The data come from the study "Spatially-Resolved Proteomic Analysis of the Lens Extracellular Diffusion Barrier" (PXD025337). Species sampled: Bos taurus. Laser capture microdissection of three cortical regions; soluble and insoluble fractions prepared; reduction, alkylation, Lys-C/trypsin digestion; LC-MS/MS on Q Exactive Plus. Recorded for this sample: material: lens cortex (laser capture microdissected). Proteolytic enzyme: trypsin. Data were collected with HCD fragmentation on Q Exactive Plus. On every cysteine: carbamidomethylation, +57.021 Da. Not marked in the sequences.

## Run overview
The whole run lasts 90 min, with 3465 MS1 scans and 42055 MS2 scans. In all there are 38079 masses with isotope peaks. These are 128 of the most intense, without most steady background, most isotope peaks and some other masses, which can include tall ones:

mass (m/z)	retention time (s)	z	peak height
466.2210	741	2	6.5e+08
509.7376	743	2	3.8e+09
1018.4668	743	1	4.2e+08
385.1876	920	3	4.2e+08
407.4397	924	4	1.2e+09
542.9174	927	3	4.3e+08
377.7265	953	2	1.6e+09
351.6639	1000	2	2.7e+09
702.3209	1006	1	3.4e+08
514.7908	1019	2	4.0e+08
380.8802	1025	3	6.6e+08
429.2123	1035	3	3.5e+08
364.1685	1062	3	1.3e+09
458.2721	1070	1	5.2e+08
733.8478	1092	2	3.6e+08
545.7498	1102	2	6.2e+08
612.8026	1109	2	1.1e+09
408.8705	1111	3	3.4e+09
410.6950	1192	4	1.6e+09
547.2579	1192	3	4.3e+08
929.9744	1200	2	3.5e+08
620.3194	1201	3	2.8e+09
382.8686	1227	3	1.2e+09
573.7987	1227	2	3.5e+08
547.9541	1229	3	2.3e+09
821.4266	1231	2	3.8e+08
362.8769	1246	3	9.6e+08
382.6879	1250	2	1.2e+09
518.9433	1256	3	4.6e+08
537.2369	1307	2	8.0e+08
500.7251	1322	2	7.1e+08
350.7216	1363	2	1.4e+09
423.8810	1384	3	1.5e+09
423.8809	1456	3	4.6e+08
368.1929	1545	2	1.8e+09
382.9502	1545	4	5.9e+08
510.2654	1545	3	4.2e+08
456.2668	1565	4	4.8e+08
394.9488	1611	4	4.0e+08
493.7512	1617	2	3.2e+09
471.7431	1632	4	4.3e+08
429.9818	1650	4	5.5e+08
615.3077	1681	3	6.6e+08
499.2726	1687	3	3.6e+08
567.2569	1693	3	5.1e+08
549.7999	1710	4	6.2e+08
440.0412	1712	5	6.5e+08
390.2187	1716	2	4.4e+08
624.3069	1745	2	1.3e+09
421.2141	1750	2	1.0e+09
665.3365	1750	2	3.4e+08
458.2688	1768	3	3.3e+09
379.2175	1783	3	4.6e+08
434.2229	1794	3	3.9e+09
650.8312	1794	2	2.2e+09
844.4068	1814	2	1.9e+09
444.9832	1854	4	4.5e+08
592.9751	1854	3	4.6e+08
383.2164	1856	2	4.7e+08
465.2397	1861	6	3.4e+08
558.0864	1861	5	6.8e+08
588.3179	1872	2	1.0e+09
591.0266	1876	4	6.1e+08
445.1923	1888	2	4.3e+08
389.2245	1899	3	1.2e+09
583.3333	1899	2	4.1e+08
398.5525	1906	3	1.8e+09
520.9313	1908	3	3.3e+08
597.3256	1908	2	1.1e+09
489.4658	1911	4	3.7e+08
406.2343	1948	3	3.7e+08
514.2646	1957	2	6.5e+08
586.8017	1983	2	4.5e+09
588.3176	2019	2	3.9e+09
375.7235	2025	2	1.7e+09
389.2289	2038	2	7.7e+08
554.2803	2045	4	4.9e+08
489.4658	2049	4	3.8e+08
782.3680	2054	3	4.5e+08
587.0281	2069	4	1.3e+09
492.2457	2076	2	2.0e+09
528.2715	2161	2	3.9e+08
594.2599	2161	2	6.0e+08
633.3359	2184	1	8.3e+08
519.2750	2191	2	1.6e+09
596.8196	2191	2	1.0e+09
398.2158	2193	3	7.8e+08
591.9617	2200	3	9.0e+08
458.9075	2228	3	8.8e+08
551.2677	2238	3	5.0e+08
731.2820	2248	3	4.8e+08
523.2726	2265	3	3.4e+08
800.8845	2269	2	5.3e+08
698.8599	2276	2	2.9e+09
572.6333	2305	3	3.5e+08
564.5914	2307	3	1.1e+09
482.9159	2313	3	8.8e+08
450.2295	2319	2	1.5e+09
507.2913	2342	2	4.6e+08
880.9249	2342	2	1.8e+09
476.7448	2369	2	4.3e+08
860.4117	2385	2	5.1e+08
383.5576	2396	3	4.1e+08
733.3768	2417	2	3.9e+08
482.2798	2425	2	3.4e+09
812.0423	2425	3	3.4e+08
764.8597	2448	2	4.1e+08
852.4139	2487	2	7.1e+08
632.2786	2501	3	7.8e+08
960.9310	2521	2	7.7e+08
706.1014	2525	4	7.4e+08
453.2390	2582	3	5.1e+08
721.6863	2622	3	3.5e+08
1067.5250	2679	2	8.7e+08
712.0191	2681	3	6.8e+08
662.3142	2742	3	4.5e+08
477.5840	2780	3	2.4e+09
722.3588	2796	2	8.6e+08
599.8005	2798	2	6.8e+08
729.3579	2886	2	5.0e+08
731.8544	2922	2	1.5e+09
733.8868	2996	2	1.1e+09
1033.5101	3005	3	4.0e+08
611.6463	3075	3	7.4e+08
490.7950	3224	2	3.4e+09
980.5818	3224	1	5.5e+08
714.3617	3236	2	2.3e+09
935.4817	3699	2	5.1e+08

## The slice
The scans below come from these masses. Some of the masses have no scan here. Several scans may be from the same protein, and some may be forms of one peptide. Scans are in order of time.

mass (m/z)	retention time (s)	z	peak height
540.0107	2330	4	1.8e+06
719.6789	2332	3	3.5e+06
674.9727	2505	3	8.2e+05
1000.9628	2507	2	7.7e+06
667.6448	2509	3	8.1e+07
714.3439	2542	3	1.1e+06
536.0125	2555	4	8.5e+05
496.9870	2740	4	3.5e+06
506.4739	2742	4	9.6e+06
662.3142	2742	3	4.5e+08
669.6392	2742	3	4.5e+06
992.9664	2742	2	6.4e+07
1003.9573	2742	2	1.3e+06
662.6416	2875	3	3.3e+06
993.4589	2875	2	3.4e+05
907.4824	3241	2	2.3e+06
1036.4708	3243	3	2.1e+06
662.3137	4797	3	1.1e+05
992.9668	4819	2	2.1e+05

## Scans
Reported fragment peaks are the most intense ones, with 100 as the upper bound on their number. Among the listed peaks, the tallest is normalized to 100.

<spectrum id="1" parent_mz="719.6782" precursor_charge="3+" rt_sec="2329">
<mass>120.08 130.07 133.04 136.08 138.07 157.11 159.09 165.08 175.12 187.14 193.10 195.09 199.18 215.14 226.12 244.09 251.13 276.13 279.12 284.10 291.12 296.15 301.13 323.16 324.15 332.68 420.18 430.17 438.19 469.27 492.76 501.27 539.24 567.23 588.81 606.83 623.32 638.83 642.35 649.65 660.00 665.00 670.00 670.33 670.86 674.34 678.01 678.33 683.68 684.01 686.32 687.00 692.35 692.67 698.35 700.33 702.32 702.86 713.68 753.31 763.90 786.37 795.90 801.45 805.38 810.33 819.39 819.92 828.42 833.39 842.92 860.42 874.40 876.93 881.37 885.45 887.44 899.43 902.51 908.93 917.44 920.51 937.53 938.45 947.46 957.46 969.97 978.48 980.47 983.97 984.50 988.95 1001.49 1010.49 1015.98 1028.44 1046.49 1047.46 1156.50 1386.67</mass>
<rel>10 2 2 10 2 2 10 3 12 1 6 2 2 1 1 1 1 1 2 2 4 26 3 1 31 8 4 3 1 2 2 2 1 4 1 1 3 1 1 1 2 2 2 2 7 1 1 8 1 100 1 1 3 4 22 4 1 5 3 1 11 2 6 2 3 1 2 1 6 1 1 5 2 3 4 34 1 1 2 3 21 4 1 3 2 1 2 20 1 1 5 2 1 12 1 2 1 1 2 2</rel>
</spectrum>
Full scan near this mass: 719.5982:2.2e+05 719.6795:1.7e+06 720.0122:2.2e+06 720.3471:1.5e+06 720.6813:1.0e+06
Plausible peptides: {"HWNEWGAFQPQM[+15.9949]QAVRR": "99%"}
Ion assignments:
120.08 → immonium F
157.11 → y1-H2O+
159.09 → immonium W
175.12 → y1+
276.13 → int GAF
296.15 → a2+
324.15 → b2+
420.18 → b3-H2O+
430.17 → int WNE
438.19 → b3+
469.27 → y8-CH4SO++
492.76 → y8-NH3++
501.27 → y8++
539.24 → a4+
567.23 → b4+
606.83 → y10-CH4SO++
638.83 → y10++
670.86 → y12-CH4SO++
698.35 → precursor-CH4SO+++
702.86 → y12++
713.68 → precursor-H2O+++
753.31 → b5+
763.90 → y13-CH4SO++
795.90 → y13++
810.33 → b6+
828.42 → y14-CH4SO++
860.42 → y14++
881.37 → b7+
885.45 → y15-CH4SO++
908.93 → y15-NH3++
917.44 → y15++
937.53 → y8-CH4SO+
978.48 → y16-CH4SO++
984.50 → y8-NH3+
1001.49 → y16-H2O++
1010.49 → y16++
1028.44 → b8+
1156.50 → b9+

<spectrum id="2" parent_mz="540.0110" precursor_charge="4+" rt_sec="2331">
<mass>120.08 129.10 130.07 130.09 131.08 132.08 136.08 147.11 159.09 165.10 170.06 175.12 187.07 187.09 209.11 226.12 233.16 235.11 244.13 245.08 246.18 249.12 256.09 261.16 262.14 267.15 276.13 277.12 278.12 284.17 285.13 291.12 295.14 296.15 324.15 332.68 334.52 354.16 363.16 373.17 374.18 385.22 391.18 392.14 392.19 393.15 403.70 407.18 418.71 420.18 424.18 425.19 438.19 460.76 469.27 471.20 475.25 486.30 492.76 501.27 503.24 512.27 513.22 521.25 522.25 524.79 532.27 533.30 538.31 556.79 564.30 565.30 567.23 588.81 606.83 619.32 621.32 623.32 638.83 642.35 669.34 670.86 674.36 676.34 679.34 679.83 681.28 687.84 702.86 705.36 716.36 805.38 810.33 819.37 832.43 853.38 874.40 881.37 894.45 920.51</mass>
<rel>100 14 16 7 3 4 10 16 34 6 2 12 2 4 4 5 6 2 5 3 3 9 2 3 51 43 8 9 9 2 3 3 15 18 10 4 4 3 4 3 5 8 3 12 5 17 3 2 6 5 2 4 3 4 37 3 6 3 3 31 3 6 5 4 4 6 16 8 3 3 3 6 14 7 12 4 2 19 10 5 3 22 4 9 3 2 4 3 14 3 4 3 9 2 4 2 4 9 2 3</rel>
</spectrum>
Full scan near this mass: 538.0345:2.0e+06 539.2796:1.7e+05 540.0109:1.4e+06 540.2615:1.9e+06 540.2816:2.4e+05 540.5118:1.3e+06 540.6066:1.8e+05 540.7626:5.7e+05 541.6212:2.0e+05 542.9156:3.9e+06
Same neutral mass as scan 1, in a different charge state and at about the same time. Shared peaks include scan 1's b3+, b4+, b6+, b7+, y1+, y8++, y10++ and y12++.
Plausible peptides: {"HWNEWGAFQPQM[+15.9949]QAVRR": "99%"}
Ion assignments:
120.08 → immonium F
159.09 → immonium W
175.12 → y1+
276.13 → int GAF
296.15 → a2+
324.15 → b2+
334.52 → y8+++
420.18 → b3-H2O+
438.19 → b3+
469.27 → y8-CH4SO++
492.76 → y8-NH3++
501.27 → y8++
533.30 → y9-CH4SO++
556.79 → y9-NH3++
565.30 → y9++
567.23 → b4+
606.83 → y10-CH4SO++
638.83 → y10++
642.35 → y11-CH4SO++
670.86 → y12-CH4SO++
674.36 → y11++
702.86 → y12++
810.33 → b6+
881.37 → b7+

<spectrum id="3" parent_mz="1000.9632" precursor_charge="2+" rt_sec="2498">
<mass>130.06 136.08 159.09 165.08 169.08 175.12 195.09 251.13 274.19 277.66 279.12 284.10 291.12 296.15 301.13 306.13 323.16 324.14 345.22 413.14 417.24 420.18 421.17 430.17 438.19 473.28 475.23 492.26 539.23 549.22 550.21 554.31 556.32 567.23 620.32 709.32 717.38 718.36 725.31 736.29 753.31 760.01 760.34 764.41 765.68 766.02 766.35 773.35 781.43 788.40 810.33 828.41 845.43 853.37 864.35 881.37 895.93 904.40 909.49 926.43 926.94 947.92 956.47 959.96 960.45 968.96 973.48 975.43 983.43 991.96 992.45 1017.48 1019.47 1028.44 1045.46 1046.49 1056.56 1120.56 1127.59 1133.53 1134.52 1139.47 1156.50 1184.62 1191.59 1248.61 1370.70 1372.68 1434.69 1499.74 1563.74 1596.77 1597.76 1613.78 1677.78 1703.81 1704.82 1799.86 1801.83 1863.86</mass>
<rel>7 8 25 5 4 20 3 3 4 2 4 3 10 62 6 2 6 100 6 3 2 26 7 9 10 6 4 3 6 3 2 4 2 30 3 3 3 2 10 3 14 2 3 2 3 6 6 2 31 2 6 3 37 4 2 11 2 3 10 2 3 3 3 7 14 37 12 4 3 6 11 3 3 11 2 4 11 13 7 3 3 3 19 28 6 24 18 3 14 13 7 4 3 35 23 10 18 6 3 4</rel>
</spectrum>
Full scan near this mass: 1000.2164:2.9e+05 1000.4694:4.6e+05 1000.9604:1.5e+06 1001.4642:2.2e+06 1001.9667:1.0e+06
Relative to scan 1, the neutral mass is about 156.10 Da lighter. The peaks in common include that scan's b3+, b4+, b5+, b6+, b7+, b8+, b9+ and y1+.
Plausible peptides: {"HWNEWGAFQPQM[+15.9949]QAVR": "99%"}
Ion assignments:
159.09 → immonium W
175.12 → y1+
274.19 → y2+
296.15 → a2+
301.13 → int WN
306.13 → b2-H2O+
324.14 → b2+
345.22 → y3+
420.18 → b3-H2O+
430.17 → int WNE
438.19 → b3+
473.28 → y4+
539.23 → a4+
549.22 → b4-H2O+
550.21 → b4-NH3+
556.32 → y5-CH4SO+
567.23 → b4+
620.32 → y5+
725.31 → a5+
753.31 → b5+
781.43 → y7-CH4SO+
810.33 → b6+
828.41 → y7-NH3+
845.43 → y7+
853.37 → a7+
864.35 → b7-NH3+
881.37 → b7+
909.49 → y8-CH4SO+
956.47 → y8-NH3+
968.96 → precursor-CH4SO++
973.48 → y8+
991.96 → precursor-H2O++
992.45 → precursor-NH3++
1028.44 → b8+
1056.56 → y9-CH4SO+
1120.56 → y9+
1127.59 → y10-CH4SO+
1139.47 → b9-NH3+
1156.50 → b9+
1184.62 → y11-CH4SO+
1191.59 → y10+
1248.61 → y11+
1370.70 → y12-CH4SO+
1434.69 → y12+
1499.74 → y13-CH4SO+
1563.74 → y13+
1613.78 → y14-CH4SO+
1677.78 → y14+
1799.86 → y15-CH4SO+
1863.86 → y15+

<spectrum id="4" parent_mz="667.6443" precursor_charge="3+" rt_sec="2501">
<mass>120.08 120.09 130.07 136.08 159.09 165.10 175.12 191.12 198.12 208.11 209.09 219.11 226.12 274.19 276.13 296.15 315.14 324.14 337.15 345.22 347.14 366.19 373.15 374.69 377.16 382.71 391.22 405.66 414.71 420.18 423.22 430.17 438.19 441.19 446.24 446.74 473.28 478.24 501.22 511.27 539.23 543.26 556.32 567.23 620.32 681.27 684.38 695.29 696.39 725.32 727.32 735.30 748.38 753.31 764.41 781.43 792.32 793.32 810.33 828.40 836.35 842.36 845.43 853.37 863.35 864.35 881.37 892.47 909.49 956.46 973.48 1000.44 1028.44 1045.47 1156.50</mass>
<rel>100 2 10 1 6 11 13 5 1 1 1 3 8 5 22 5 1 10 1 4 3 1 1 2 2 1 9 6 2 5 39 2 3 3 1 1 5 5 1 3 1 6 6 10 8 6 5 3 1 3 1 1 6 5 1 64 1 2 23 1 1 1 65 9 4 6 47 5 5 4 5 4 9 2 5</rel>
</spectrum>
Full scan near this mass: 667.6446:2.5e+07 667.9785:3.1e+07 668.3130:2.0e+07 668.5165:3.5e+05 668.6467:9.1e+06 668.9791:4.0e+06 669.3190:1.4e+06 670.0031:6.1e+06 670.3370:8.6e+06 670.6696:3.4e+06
The same neutral mass as scan 3, in a different charge state and at about the same time. Shared peaks include that scan's b9+, y1+, y2+, y3+, y4+, y5+, y7+ and y8+.
Plausible peptides: {"HWNEWGAFQPQM[+15.9949]QAVR": "99%"}
Ion assignments:
120.08 → immonium F
159.09 → immonium W
175.12 → y1+
191.12 → int AF-CO
198.12 → int QP-CO
219.11 → int AF
226.12 → int QP
274.19 → y2+
276.13 → int FQ
296.15 → a2+
315.14 → int WGA
324.14 → b2+
345.22 → y3+
347.14 → int M[+15.9949]QA
373.15 → int EWG
374.69 → y6++
377.16 → b5++
391.22 → y7-CH4SO++
405.66 → b6++
414.71 → y7-NH3++
420.18 → b3-H2O+
423.22 → y7++
430.17 → int WNE
438.19 → b3+
441.19 → b7++
473.28 → y4+
556.32 → y5-CH4SO+
567.23 → b4+
620.32 → y5+
684.38 → y6-CH4SO+
725.32 → a5+
735.30 → b5-H2O+
748.38 → y6+
753.31 → b5+
781.43 → y7-CH4SO+
792.32 → b6-H2O+
810.33 → b6+
828.40 → y7-NH3+
845.43 → y7+
853.37 → a7+
863.35 → b7-H2O+
864.35 → b7-NH3+
881.37 → b7+
909.49 → y8-CH4SO+
956.46 → y8-NH3+
973.48 → y8+
1000.44 → a8+
1028.44 → b8+
1156.50 → b9+

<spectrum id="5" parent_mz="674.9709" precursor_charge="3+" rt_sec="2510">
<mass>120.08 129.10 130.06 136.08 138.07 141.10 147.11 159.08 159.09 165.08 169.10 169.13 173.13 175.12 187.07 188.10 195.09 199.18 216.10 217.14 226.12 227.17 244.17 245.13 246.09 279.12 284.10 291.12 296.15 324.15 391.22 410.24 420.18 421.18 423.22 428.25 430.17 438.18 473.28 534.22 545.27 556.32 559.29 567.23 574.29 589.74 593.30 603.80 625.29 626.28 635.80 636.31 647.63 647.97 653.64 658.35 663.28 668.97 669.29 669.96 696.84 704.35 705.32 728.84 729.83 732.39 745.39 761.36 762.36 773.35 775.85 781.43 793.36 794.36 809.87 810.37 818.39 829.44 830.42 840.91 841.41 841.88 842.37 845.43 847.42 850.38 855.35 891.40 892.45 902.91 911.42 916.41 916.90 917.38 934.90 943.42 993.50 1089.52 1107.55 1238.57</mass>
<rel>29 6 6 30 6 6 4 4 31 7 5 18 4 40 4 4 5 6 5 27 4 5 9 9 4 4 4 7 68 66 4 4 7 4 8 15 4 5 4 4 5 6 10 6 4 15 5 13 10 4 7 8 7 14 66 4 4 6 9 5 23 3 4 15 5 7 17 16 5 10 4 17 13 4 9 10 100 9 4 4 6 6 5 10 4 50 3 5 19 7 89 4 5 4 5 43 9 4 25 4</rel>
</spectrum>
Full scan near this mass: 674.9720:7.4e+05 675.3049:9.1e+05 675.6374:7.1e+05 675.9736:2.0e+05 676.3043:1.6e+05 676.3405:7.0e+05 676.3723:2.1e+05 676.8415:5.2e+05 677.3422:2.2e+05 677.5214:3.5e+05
Plausible peptides: none found

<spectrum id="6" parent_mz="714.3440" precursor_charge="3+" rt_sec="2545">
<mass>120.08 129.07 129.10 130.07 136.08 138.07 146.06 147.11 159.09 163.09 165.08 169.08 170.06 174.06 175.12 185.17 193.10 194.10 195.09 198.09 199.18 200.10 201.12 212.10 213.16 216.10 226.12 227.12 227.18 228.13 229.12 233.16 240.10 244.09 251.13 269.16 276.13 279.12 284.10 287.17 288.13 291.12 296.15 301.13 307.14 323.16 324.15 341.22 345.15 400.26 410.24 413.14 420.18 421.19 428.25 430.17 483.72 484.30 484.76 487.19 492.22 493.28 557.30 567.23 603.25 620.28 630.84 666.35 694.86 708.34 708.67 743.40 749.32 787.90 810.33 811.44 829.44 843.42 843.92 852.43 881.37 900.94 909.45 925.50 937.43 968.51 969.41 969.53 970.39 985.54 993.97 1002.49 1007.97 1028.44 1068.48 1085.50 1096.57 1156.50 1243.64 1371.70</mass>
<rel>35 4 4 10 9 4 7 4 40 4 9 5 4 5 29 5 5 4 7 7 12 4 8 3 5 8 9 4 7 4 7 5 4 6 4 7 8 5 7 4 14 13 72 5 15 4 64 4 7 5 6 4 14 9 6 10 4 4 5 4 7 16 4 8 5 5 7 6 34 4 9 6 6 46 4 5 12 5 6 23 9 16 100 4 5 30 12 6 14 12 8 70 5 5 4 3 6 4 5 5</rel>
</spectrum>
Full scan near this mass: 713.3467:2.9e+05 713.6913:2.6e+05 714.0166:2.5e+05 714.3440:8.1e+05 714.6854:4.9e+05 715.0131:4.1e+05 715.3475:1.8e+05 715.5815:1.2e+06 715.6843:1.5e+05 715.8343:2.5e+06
Compared with scan 1, this peptide measures about 16.00 Da lighter. The peaks in common include scan 1's b2+, b4+, b6+, b7+, b8+, b9+ and y1+. Moved by the same mass, divided by the ion's charge: that scan's y8++ to 493.28, y10++ to 630.84, y12++ to 694.86, y13++ to 787.90, y14++ to 852.43.
Plausible peptides: {"HWNEWGAFQPQMQAVRR": "99%"}
Ion assignments:
120.08 → immonium F
129.07 → int GA
159.09 → immonium W
175.12 → y1+
200.10 → int QA
226.12 → int QP
276.13 → int FQ
296.15 → a2+
301.13 → int WN
324.15 → b2+
420.18 → b3-H2O+
430.17 → int WNE
484.30 → y4-NH3+
484.76 → y8-NH3++
487.19 → int NEWG
493.28 → y8++
557.30 → y9++
567.23 → b4+
630.84 → y10++
666.35 → y11++
694.86 → y12++
708.34 → precursor-H2O+++
708.67 → precursor-NH3+++
743.40 → y6-NH3+
787.90 → y13++
810.33 → b6+
843.42 → y14-H2O++
843.92 → y14-NH3++
852.43 → y14++
881.37 → b7+
900.94 → y15-NH3++
909.45 → y15++
968.51 → y8-NH3+
985.54 → y8+
993.97 → y16-NH3++
1002.49 → y16++
1028.44 → b8+
1096.57 → y9-NH3+
1156.50 → b9+
1243.64 → y10-NH3+
1371.70 → y12-NH3+

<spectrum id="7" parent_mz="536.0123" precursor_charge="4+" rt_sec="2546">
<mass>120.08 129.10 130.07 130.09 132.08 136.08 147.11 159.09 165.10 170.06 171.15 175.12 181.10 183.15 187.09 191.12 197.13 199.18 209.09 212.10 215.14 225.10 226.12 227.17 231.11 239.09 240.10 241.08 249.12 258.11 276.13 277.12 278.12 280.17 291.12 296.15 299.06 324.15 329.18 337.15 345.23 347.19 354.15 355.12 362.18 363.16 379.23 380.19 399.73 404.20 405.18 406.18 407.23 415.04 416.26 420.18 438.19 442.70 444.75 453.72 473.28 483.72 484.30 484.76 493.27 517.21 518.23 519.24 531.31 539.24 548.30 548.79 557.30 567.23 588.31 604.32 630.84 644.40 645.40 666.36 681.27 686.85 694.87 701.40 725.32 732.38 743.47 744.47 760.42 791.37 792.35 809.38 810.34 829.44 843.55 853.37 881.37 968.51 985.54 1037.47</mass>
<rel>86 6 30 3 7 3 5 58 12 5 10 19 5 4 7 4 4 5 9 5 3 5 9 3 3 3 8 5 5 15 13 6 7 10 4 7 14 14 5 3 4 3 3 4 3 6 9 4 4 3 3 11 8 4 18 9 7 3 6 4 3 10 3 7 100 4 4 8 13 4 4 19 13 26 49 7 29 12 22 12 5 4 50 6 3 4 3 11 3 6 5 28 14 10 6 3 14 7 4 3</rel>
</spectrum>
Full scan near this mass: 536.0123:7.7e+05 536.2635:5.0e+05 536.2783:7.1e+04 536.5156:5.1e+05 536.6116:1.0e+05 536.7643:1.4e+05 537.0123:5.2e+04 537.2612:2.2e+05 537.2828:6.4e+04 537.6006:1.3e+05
Same neutral mass as scan 6, in a different charge state and at about the same time. Shared peaks include that scan's b7+, y1+, y8+, y8++, y9++, y10++, y11++ and y12++.
Plausible peptides: {"HWNEWGAFQPQMQAVRR": "99%"}
Ion assignments:
120.08 → immonium F
159.09 → immonium W
175.12 → y1+
226.12 → int QP
276.13 → int FQ
296.15 → a2+
324.15 → b2+
329.18 → y8+++
420.18 → b3-H2O+
438.19 → b3+
444.75 → y7++
484.30 → y4-NH3+
484.76 → y8-NH3++
493.27 → y8++
539.24 → a4+
548.79 → y9-NH3++
557.30 → y9++
567.23 → b4+
630.84 → y10++
666.36 → y11++
694.87 → y12++
760.42 → y6+
810.34 → b6+
853.37 → a7+
881.37 → b7+
968.51 → y8-NH3+
985.54 → y8+

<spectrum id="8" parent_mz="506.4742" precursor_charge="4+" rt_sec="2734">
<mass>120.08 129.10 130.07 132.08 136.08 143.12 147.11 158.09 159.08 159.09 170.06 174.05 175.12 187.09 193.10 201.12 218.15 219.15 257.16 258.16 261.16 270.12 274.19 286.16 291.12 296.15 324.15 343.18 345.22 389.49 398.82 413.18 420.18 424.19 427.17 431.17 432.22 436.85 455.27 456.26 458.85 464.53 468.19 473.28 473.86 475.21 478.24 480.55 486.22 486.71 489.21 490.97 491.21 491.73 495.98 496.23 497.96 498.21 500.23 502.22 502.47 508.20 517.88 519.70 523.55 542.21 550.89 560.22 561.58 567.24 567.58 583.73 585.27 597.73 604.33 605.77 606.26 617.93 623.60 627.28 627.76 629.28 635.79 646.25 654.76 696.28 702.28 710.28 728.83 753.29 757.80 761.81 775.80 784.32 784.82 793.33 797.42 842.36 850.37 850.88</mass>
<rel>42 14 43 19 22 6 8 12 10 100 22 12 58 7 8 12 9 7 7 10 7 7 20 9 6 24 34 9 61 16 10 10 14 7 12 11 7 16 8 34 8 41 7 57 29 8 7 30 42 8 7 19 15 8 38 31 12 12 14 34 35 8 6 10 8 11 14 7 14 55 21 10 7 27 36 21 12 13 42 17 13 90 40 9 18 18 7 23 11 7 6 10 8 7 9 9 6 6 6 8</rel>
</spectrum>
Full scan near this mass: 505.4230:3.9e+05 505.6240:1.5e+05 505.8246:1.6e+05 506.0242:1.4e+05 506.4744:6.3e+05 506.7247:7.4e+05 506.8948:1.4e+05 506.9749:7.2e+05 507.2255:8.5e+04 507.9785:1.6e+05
Plausible peptides: unknown

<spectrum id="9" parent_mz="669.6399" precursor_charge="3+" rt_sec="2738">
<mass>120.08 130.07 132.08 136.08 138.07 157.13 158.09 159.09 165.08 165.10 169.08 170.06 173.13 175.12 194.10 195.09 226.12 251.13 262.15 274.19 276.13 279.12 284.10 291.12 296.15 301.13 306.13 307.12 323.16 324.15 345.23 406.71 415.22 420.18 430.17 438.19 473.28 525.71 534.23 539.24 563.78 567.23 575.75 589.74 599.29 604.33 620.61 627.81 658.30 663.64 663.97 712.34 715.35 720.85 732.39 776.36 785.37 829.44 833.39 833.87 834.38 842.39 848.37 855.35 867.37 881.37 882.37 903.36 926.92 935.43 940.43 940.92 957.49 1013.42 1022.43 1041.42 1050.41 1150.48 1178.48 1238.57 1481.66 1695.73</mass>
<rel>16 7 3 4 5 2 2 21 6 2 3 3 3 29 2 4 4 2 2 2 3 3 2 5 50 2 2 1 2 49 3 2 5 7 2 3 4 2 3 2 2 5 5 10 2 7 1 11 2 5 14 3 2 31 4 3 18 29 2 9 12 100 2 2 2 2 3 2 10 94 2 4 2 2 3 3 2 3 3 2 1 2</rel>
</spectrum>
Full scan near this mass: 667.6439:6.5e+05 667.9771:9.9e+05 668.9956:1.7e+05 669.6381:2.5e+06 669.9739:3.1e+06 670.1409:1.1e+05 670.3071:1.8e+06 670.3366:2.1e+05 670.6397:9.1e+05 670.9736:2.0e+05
Plausible peptides: unidentified

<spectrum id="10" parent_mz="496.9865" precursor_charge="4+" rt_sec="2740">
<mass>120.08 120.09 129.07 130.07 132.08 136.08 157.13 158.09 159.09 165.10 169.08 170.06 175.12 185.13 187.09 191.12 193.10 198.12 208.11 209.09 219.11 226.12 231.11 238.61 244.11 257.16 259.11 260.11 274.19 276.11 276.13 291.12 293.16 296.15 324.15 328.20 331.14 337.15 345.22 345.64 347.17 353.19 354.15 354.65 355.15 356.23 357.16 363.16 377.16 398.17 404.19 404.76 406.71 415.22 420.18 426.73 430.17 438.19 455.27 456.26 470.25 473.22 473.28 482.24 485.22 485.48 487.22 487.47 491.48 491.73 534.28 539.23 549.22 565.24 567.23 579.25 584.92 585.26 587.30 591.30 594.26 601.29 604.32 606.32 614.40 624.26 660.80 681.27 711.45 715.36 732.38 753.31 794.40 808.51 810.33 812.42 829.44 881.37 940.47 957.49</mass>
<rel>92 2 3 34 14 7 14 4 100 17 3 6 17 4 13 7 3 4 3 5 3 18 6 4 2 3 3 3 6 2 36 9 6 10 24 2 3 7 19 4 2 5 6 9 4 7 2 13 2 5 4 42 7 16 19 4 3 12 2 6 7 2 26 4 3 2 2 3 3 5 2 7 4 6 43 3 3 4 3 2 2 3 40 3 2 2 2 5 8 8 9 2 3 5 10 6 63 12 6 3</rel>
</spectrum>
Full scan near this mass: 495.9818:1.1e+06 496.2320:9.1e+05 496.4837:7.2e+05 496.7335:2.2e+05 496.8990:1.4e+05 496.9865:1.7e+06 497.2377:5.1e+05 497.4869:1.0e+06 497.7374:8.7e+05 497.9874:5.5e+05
Compared with scan 4, the neutral mass is about 15.99 Da lighter. Shared peaks include that scan's b5+, b5++, b6+, b7+, y1+, y2+, y3+ and y4+. Moved by the same mass, divided by the ion's charge: scan 4's y5+ to 604.32, y6+ to 732.38, y7+ to 829.44, y7++ to 415.22, y8+ to 957.49.
Plausible peptides: {"HWNEWGAFQPQMQAVR": "99%"}
Ion assignments:
120.08 → immonium F
129.07 → int GA
158.09 → y1-NH3+
159.09 → immonium W
175.12 → y1+
191.12 → int AF-CO
198.12 → int QP-CO
219.11 → int AF
226.12 → int QP
244.11 → int WG
257.16 → y2-NH3+
260.11 → int QM
274.19 → y2+
276.13 → int FQ
296.15 → a2+
324.15 → b2+
328.20 → y3-NH3+
331.14 → int MQA
345.22 → y3+
347.17 → int AFQ
357.16 → int PQM
377.16 → b5++
404.19 → int GAFQ
406.71 → y7-NH3++
415.22 → y7++
420.18 → b3-H2O+
430.17 → int WNE
438.19 → b3+
455.27 → y4-H2O+
456.26 → y4-NH3+
473.28 → y4+
485.22 → int QPQM
539.23 → a4+
549.22 → b4-H2O+
567.23 → b4+
587.30 → y5-NH3+
604.32 → y5+
715.36 → y6-NH3+
732.38 → y6+
753.31 → b5+
810.33 → b6+
829.44 → y7+
881.37 → b7+
940.47 → y8-NH3+
957.49 → y8+

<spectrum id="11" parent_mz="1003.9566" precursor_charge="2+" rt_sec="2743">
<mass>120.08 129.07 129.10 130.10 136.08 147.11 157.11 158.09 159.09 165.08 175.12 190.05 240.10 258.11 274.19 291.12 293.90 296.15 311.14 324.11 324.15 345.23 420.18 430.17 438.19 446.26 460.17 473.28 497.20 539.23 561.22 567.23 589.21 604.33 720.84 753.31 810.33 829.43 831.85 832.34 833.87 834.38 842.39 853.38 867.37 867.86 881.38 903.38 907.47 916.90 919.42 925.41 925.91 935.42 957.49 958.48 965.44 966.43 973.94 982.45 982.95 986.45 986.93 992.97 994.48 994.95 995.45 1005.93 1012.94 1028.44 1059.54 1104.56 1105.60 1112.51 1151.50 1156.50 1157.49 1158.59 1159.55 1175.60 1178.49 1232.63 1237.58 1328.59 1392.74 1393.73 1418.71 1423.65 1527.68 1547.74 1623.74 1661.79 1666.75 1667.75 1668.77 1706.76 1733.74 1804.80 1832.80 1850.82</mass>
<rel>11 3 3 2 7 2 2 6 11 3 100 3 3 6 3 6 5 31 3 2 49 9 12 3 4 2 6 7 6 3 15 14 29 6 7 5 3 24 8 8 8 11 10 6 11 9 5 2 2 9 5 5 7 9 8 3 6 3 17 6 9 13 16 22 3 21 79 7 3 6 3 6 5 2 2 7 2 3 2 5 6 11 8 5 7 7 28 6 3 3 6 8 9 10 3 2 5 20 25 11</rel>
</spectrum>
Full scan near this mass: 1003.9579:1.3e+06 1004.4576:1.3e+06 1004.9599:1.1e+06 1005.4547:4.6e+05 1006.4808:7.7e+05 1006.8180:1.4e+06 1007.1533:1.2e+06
Against scan 10, this peptide measures about 21.98 Da heavier. The peaks in common include that scan's b3+, y1+, y2+, y3+, y4+, y5+, y7+ and y8+. Shifted by that mass: scan 10's b4+ to 589.21.
Plausible peptides: {"HWNEWGAFQPQMQAVR with a sodium ion in place of a proton (+21.982 Da) (unlocalised)": "90%"}
Ion assignments:
120.08 → immonium F
129.07 → int GA
157.11 → y1-H2O+
158.09 → y1-NH3+
159.09 → immonium W
175.12 → y1+
274.19 → y2+
296.15 → a2+
324.15 → b2+
345.23 → y3+
420.18 → b3-H2O+
438.19 → b3+
473.28 → y4+
561.22 → a4+
589.21 → b4+
604.33 → y5+
829.43 → y7+
831.85 → b13++
833.87 → y14-NH3++
842.39 → y14++
867.37 → b14++
916.90 → b15++
935.42 → y15++
957.49 → y8+
994.95 → precursor-H2O++
995.45 → precursor-NH3++
1104.56 → y9+
1158.59 → y10-NH3+
1175.60 → y10+
1178.49 → b9+
1232.63 → y11+
1418.71 → y12+
1666.75 → y14-NH3+
1667.75 → y14-NH3+ 13C
1733.74 → b14+
1804.80 → a15+
1832.80 → b15+

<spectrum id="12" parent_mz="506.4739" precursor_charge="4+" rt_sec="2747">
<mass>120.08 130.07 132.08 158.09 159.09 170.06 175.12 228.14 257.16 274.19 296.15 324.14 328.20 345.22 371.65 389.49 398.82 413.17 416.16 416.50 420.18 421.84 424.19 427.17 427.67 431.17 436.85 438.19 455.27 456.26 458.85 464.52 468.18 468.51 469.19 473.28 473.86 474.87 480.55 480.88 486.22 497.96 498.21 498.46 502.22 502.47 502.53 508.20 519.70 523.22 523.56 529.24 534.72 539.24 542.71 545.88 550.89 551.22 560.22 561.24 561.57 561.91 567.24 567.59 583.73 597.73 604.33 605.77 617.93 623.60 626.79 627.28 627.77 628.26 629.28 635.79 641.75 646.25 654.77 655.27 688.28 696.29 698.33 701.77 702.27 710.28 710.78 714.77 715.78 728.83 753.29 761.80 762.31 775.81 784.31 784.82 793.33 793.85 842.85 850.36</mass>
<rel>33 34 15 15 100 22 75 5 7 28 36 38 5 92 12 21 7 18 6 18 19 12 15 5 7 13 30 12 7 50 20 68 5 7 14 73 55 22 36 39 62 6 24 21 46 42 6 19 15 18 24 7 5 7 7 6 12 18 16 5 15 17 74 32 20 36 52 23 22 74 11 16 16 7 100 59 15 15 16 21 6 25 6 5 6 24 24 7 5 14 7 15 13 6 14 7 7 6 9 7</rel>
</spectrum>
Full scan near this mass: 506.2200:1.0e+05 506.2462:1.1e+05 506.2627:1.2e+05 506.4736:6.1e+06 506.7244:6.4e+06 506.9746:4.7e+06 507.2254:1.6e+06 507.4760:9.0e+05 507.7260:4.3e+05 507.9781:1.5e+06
Plausible peptides: unknown

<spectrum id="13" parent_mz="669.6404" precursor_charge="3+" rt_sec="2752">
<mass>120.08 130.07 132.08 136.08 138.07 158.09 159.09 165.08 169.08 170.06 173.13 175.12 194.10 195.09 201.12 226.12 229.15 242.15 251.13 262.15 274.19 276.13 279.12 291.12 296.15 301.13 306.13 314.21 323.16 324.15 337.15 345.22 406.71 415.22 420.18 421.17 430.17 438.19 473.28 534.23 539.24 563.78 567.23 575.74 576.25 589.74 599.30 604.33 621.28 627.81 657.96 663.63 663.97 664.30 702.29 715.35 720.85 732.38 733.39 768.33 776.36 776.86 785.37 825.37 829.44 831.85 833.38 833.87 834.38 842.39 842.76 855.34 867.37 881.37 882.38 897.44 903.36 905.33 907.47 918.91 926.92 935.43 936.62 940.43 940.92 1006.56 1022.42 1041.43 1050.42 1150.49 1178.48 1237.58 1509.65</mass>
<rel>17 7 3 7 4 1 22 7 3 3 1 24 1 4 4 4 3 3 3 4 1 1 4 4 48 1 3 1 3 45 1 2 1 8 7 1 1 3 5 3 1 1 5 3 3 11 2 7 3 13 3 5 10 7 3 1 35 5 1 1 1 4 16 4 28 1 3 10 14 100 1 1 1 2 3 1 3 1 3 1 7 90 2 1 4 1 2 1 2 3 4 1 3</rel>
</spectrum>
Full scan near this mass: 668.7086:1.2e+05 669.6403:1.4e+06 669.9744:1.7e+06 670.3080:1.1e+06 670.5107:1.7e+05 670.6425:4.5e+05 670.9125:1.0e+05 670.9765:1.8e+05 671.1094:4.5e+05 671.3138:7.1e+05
Same neutral mass and time as scan 11, whose b14++, y2+, y3+, y4+, y5+, y7+, y14++ and y15++ are here too. So this is probably the same peptide, although on its own this scan gives no match.
Plausible peptides: unknown

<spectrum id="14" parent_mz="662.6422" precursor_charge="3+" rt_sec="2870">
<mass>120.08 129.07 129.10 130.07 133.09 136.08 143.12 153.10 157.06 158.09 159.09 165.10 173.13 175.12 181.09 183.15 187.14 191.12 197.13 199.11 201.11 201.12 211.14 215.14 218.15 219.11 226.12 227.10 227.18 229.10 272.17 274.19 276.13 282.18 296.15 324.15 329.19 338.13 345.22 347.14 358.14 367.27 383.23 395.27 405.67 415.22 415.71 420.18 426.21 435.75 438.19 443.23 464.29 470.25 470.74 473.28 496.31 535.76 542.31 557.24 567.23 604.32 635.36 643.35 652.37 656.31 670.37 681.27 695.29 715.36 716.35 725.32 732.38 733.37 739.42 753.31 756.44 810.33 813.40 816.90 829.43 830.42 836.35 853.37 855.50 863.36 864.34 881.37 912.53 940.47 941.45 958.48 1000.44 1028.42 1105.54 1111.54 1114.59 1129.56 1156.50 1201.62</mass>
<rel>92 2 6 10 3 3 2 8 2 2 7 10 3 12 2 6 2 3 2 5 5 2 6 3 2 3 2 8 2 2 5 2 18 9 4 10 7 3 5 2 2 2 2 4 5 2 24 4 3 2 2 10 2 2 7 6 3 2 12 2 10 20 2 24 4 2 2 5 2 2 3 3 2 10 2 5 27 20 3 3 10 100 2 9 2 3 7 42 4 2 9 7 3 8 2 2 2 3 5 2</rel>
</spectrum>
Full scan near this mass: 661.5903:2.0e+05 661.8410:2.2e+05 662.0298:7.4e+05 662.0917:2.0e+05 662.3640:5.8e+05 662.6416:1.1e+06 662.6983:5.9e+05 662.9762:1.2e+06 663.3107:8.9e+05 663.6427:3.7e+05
Relative to scan 10, this peptide measures about 0.99 Da heavier. Shared peaks include that scan's b5+, b6+, b7+, y1+, y2+, y3+, y4+ and y5+. Moved by the same mass, divided by the ion's charge: scan 10's y6+ to 733.37, y7+ to 830.42, y7++ to 415.71, y8+ to 958.48.
Plausible peptides: {"HWNEWGAFQPQ[+0.9840]MQAVR": "99%"}
Ion assignments:
120.08 → immonium F
129.07 → int GA
158.09 → y1-NH3+
159.09 → immonium W
175.12 → y1+
191.12 → int AF-CO
199.11 → int PQ[+0.9840]-CO
219.11 → int AF
226.12 → int QP
227.10 → int PQ[+0.9840]
274.19 → y2+
276.13 → int FQ
296.15 → a2+
324.15 → b2+
345.22 → y3+
358.14 → int PQ[+0.9840]M
405.67 → b6++
415.71 → y7++
420.18 → b3-H2O+
438.19 → b3+
473.28 → y4+
557.24 → int PQ[+0.9840]MQA
567.23 → b4+
604.32 → y5+
656.31 → int PQ[+0.9840]MQAV
725.32 → a5+
733.37 → y6+
753.31 → b5+
810.33 → b6+
830.42 → y7+
853.37 → a7+
863.36 → b7-H2O+
864.34 → b7-NH3+
881.37 → b7+
941.45 → y8-NH3+
958.48 → y8+
1105.54 → y9+
1156.50 → b9+

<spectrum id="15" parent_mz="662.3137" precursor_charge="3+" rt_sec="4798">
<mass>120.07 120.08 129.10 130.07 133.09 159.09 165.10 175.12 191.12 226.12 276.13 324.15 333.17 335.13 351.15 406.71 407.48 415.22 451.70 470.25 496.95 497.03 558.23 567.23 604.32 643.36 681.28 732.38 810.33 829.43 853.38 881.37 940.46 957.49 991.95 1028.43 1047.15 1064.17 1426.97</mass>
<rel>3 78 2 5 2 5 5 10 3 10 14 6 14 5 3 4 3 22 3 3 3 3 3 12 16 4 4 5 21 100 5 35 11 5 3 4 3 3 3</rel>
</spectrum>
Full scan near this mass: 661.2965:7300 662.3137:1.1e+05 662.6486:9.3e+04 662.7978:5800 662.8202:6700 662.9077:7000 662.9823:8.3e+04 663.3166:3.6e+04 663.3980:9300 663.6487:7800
The same neutral mass as scan 10, at another charge, but 34 min later. Recurring here: that scan's b6+, b7+, y1+, y5+, y6+, y7+, y7++ and y8+.
Plausible peptides: {"HWNEWGAFQPQMQAVR": "99%"}
Ion assignments:
120.08 → immonium F
159.09 → immonium W
175.12 → y1+
226.12 → int QP
276.13 → int FQ
324.15 → b2+
406.71 → y7-NH3++
415.22 → y7++
567.23 → b4+
604.32 → y5+
732.38 → y6+
810.33 → b6+
829.43 → y7+
853.38 → a7+
881.37 → b7+
940.46 → y8-NH3+
957.49 → y8+
1028.43 → b8+

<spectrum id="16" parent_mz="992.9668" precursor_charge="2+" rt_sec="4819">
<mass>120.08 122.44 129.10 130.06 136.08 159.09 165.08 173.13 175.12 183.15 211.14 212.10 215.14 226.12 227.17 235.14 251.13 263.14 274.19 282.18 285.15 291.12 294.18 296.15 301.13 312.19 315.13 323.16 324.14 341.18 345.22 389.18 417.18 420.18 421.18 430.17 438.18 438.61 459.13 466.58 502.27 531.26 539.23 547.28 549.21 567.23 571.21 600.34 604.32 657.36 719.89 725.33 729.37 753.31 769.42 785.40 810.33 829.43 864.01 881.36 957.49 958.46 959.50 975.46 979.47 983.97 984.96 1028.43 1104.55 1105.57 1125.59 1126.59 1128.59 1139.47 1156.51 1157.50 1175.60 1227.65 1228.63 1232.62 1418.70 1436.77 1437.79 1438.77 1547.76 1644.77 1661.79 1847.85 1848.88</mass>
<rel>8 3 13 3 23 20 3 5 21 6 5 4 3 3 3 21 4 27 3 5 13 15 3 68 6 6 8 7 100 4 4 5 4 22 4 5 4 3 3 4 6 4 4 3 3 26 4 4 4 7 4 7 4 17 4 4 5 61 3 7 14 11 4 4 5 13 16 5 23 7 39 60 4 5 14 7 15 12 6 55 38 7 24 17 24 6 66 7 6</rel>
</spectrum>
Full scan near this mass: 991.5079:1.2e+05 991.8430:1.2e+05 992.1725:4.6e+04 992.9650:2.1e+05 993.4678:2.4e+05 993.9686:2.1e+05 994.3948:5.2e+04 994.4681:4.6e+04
Same neutral mass as scan 15, in a different charge state and at about the same time. Shared peaks include that scan's b4+, b6+, b7+, b8+, y1+, y5+, y7+ and y8+.
Plausible peptides: {"HWNEWGAFQPQMQAVR": "99%"}
Ion assignments:
120.08 → immonium F
159.09 → immonium W
175.12 → y1+
226.12 → int QP
274.19 → y2+
296.15 → a2+
301.13 → int WN
324.14 → b2+
345.22 → y3+
420.18 → b3-H2O+
430.17 → int WNE
438.18 → b3+
539.23 → a4+
549.21 → b4-H2O+
567.23 → b4+
604.32 → y5+
753.31 → b5+
810.33 → b6+
829.43 → y7+
881.36 → b7+
957.49 → y8+
983.97 → precursor-H2O++
1028.43 → b8+
1104.55 → y9+
1139.47 → b9-NH3+
1156.51 → b9+
1175.60 → y10+
1232.62 → y11+
1418.70 → y12+
1547.76 → y13+
1644.77 → y14-NH3+
1661.79 → y14+
1847.85 → y15+

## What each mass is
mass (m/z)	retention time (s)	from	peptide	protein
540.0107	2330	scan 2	HWNEWGAFQPQM[+15.9949]QAVRR	CRYBB1
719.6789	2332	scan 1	HWNEWGAFQPQM[+15.9949]QAVRR	CRYBB1
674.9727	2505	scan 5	unknown	-
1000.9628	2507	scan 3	HWNEWGAFQPQM[+15.9949]QAVR	CRYBB1
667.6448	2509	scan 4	HWNEWGAFQPQM[+15.9949]QAVR	CRYBB1
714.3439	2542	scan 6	HWNEWGAFQPQMQAVRR	CRYBB1
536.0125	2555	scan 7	HWNEWGAFQPQMQAVRR	CRYBB1
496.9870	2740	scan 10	HWNEWGAFQPQMQAVR	CRYBB1
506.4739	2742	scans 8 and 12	unknown	-
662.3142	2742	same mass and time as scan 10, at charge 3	HWNEWGAFQPQMQAVR	CRYBB1
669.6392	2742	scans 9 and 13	unknown	-
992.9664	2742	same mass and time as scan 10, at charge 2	HWNEWGAFQPQMQAVR	CRYBB1
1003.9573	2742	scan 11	HWNEWGAFQPQMQAVR with a sodium ion in place of a proton (+21.982 Da); the site is not settled	CRYBB1
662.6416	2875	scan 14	HWNEWGAFQPQ[+0.9840]MQAVR	CRYBB1
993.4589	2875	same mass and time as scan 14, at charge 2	HWNEWGAFQPQ[+0.9840]MQAVR	CRYBB1
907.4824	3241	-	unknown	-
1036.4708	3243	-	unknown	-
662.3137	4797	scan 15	HWNEWGAFQPQMQAVR	CRYBB1
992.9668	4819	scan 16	HWNEWGAFQPQMQAVR	CRYBB1

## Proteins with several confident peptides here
- Scans 1, 2, 3, 4, 6, 7, 10, 11, 14, 15 and 16: 2 peptides of Beta-crystallin B1 (CRYBB1, P07318). These scans cover residues 216-232 of its 253 residues.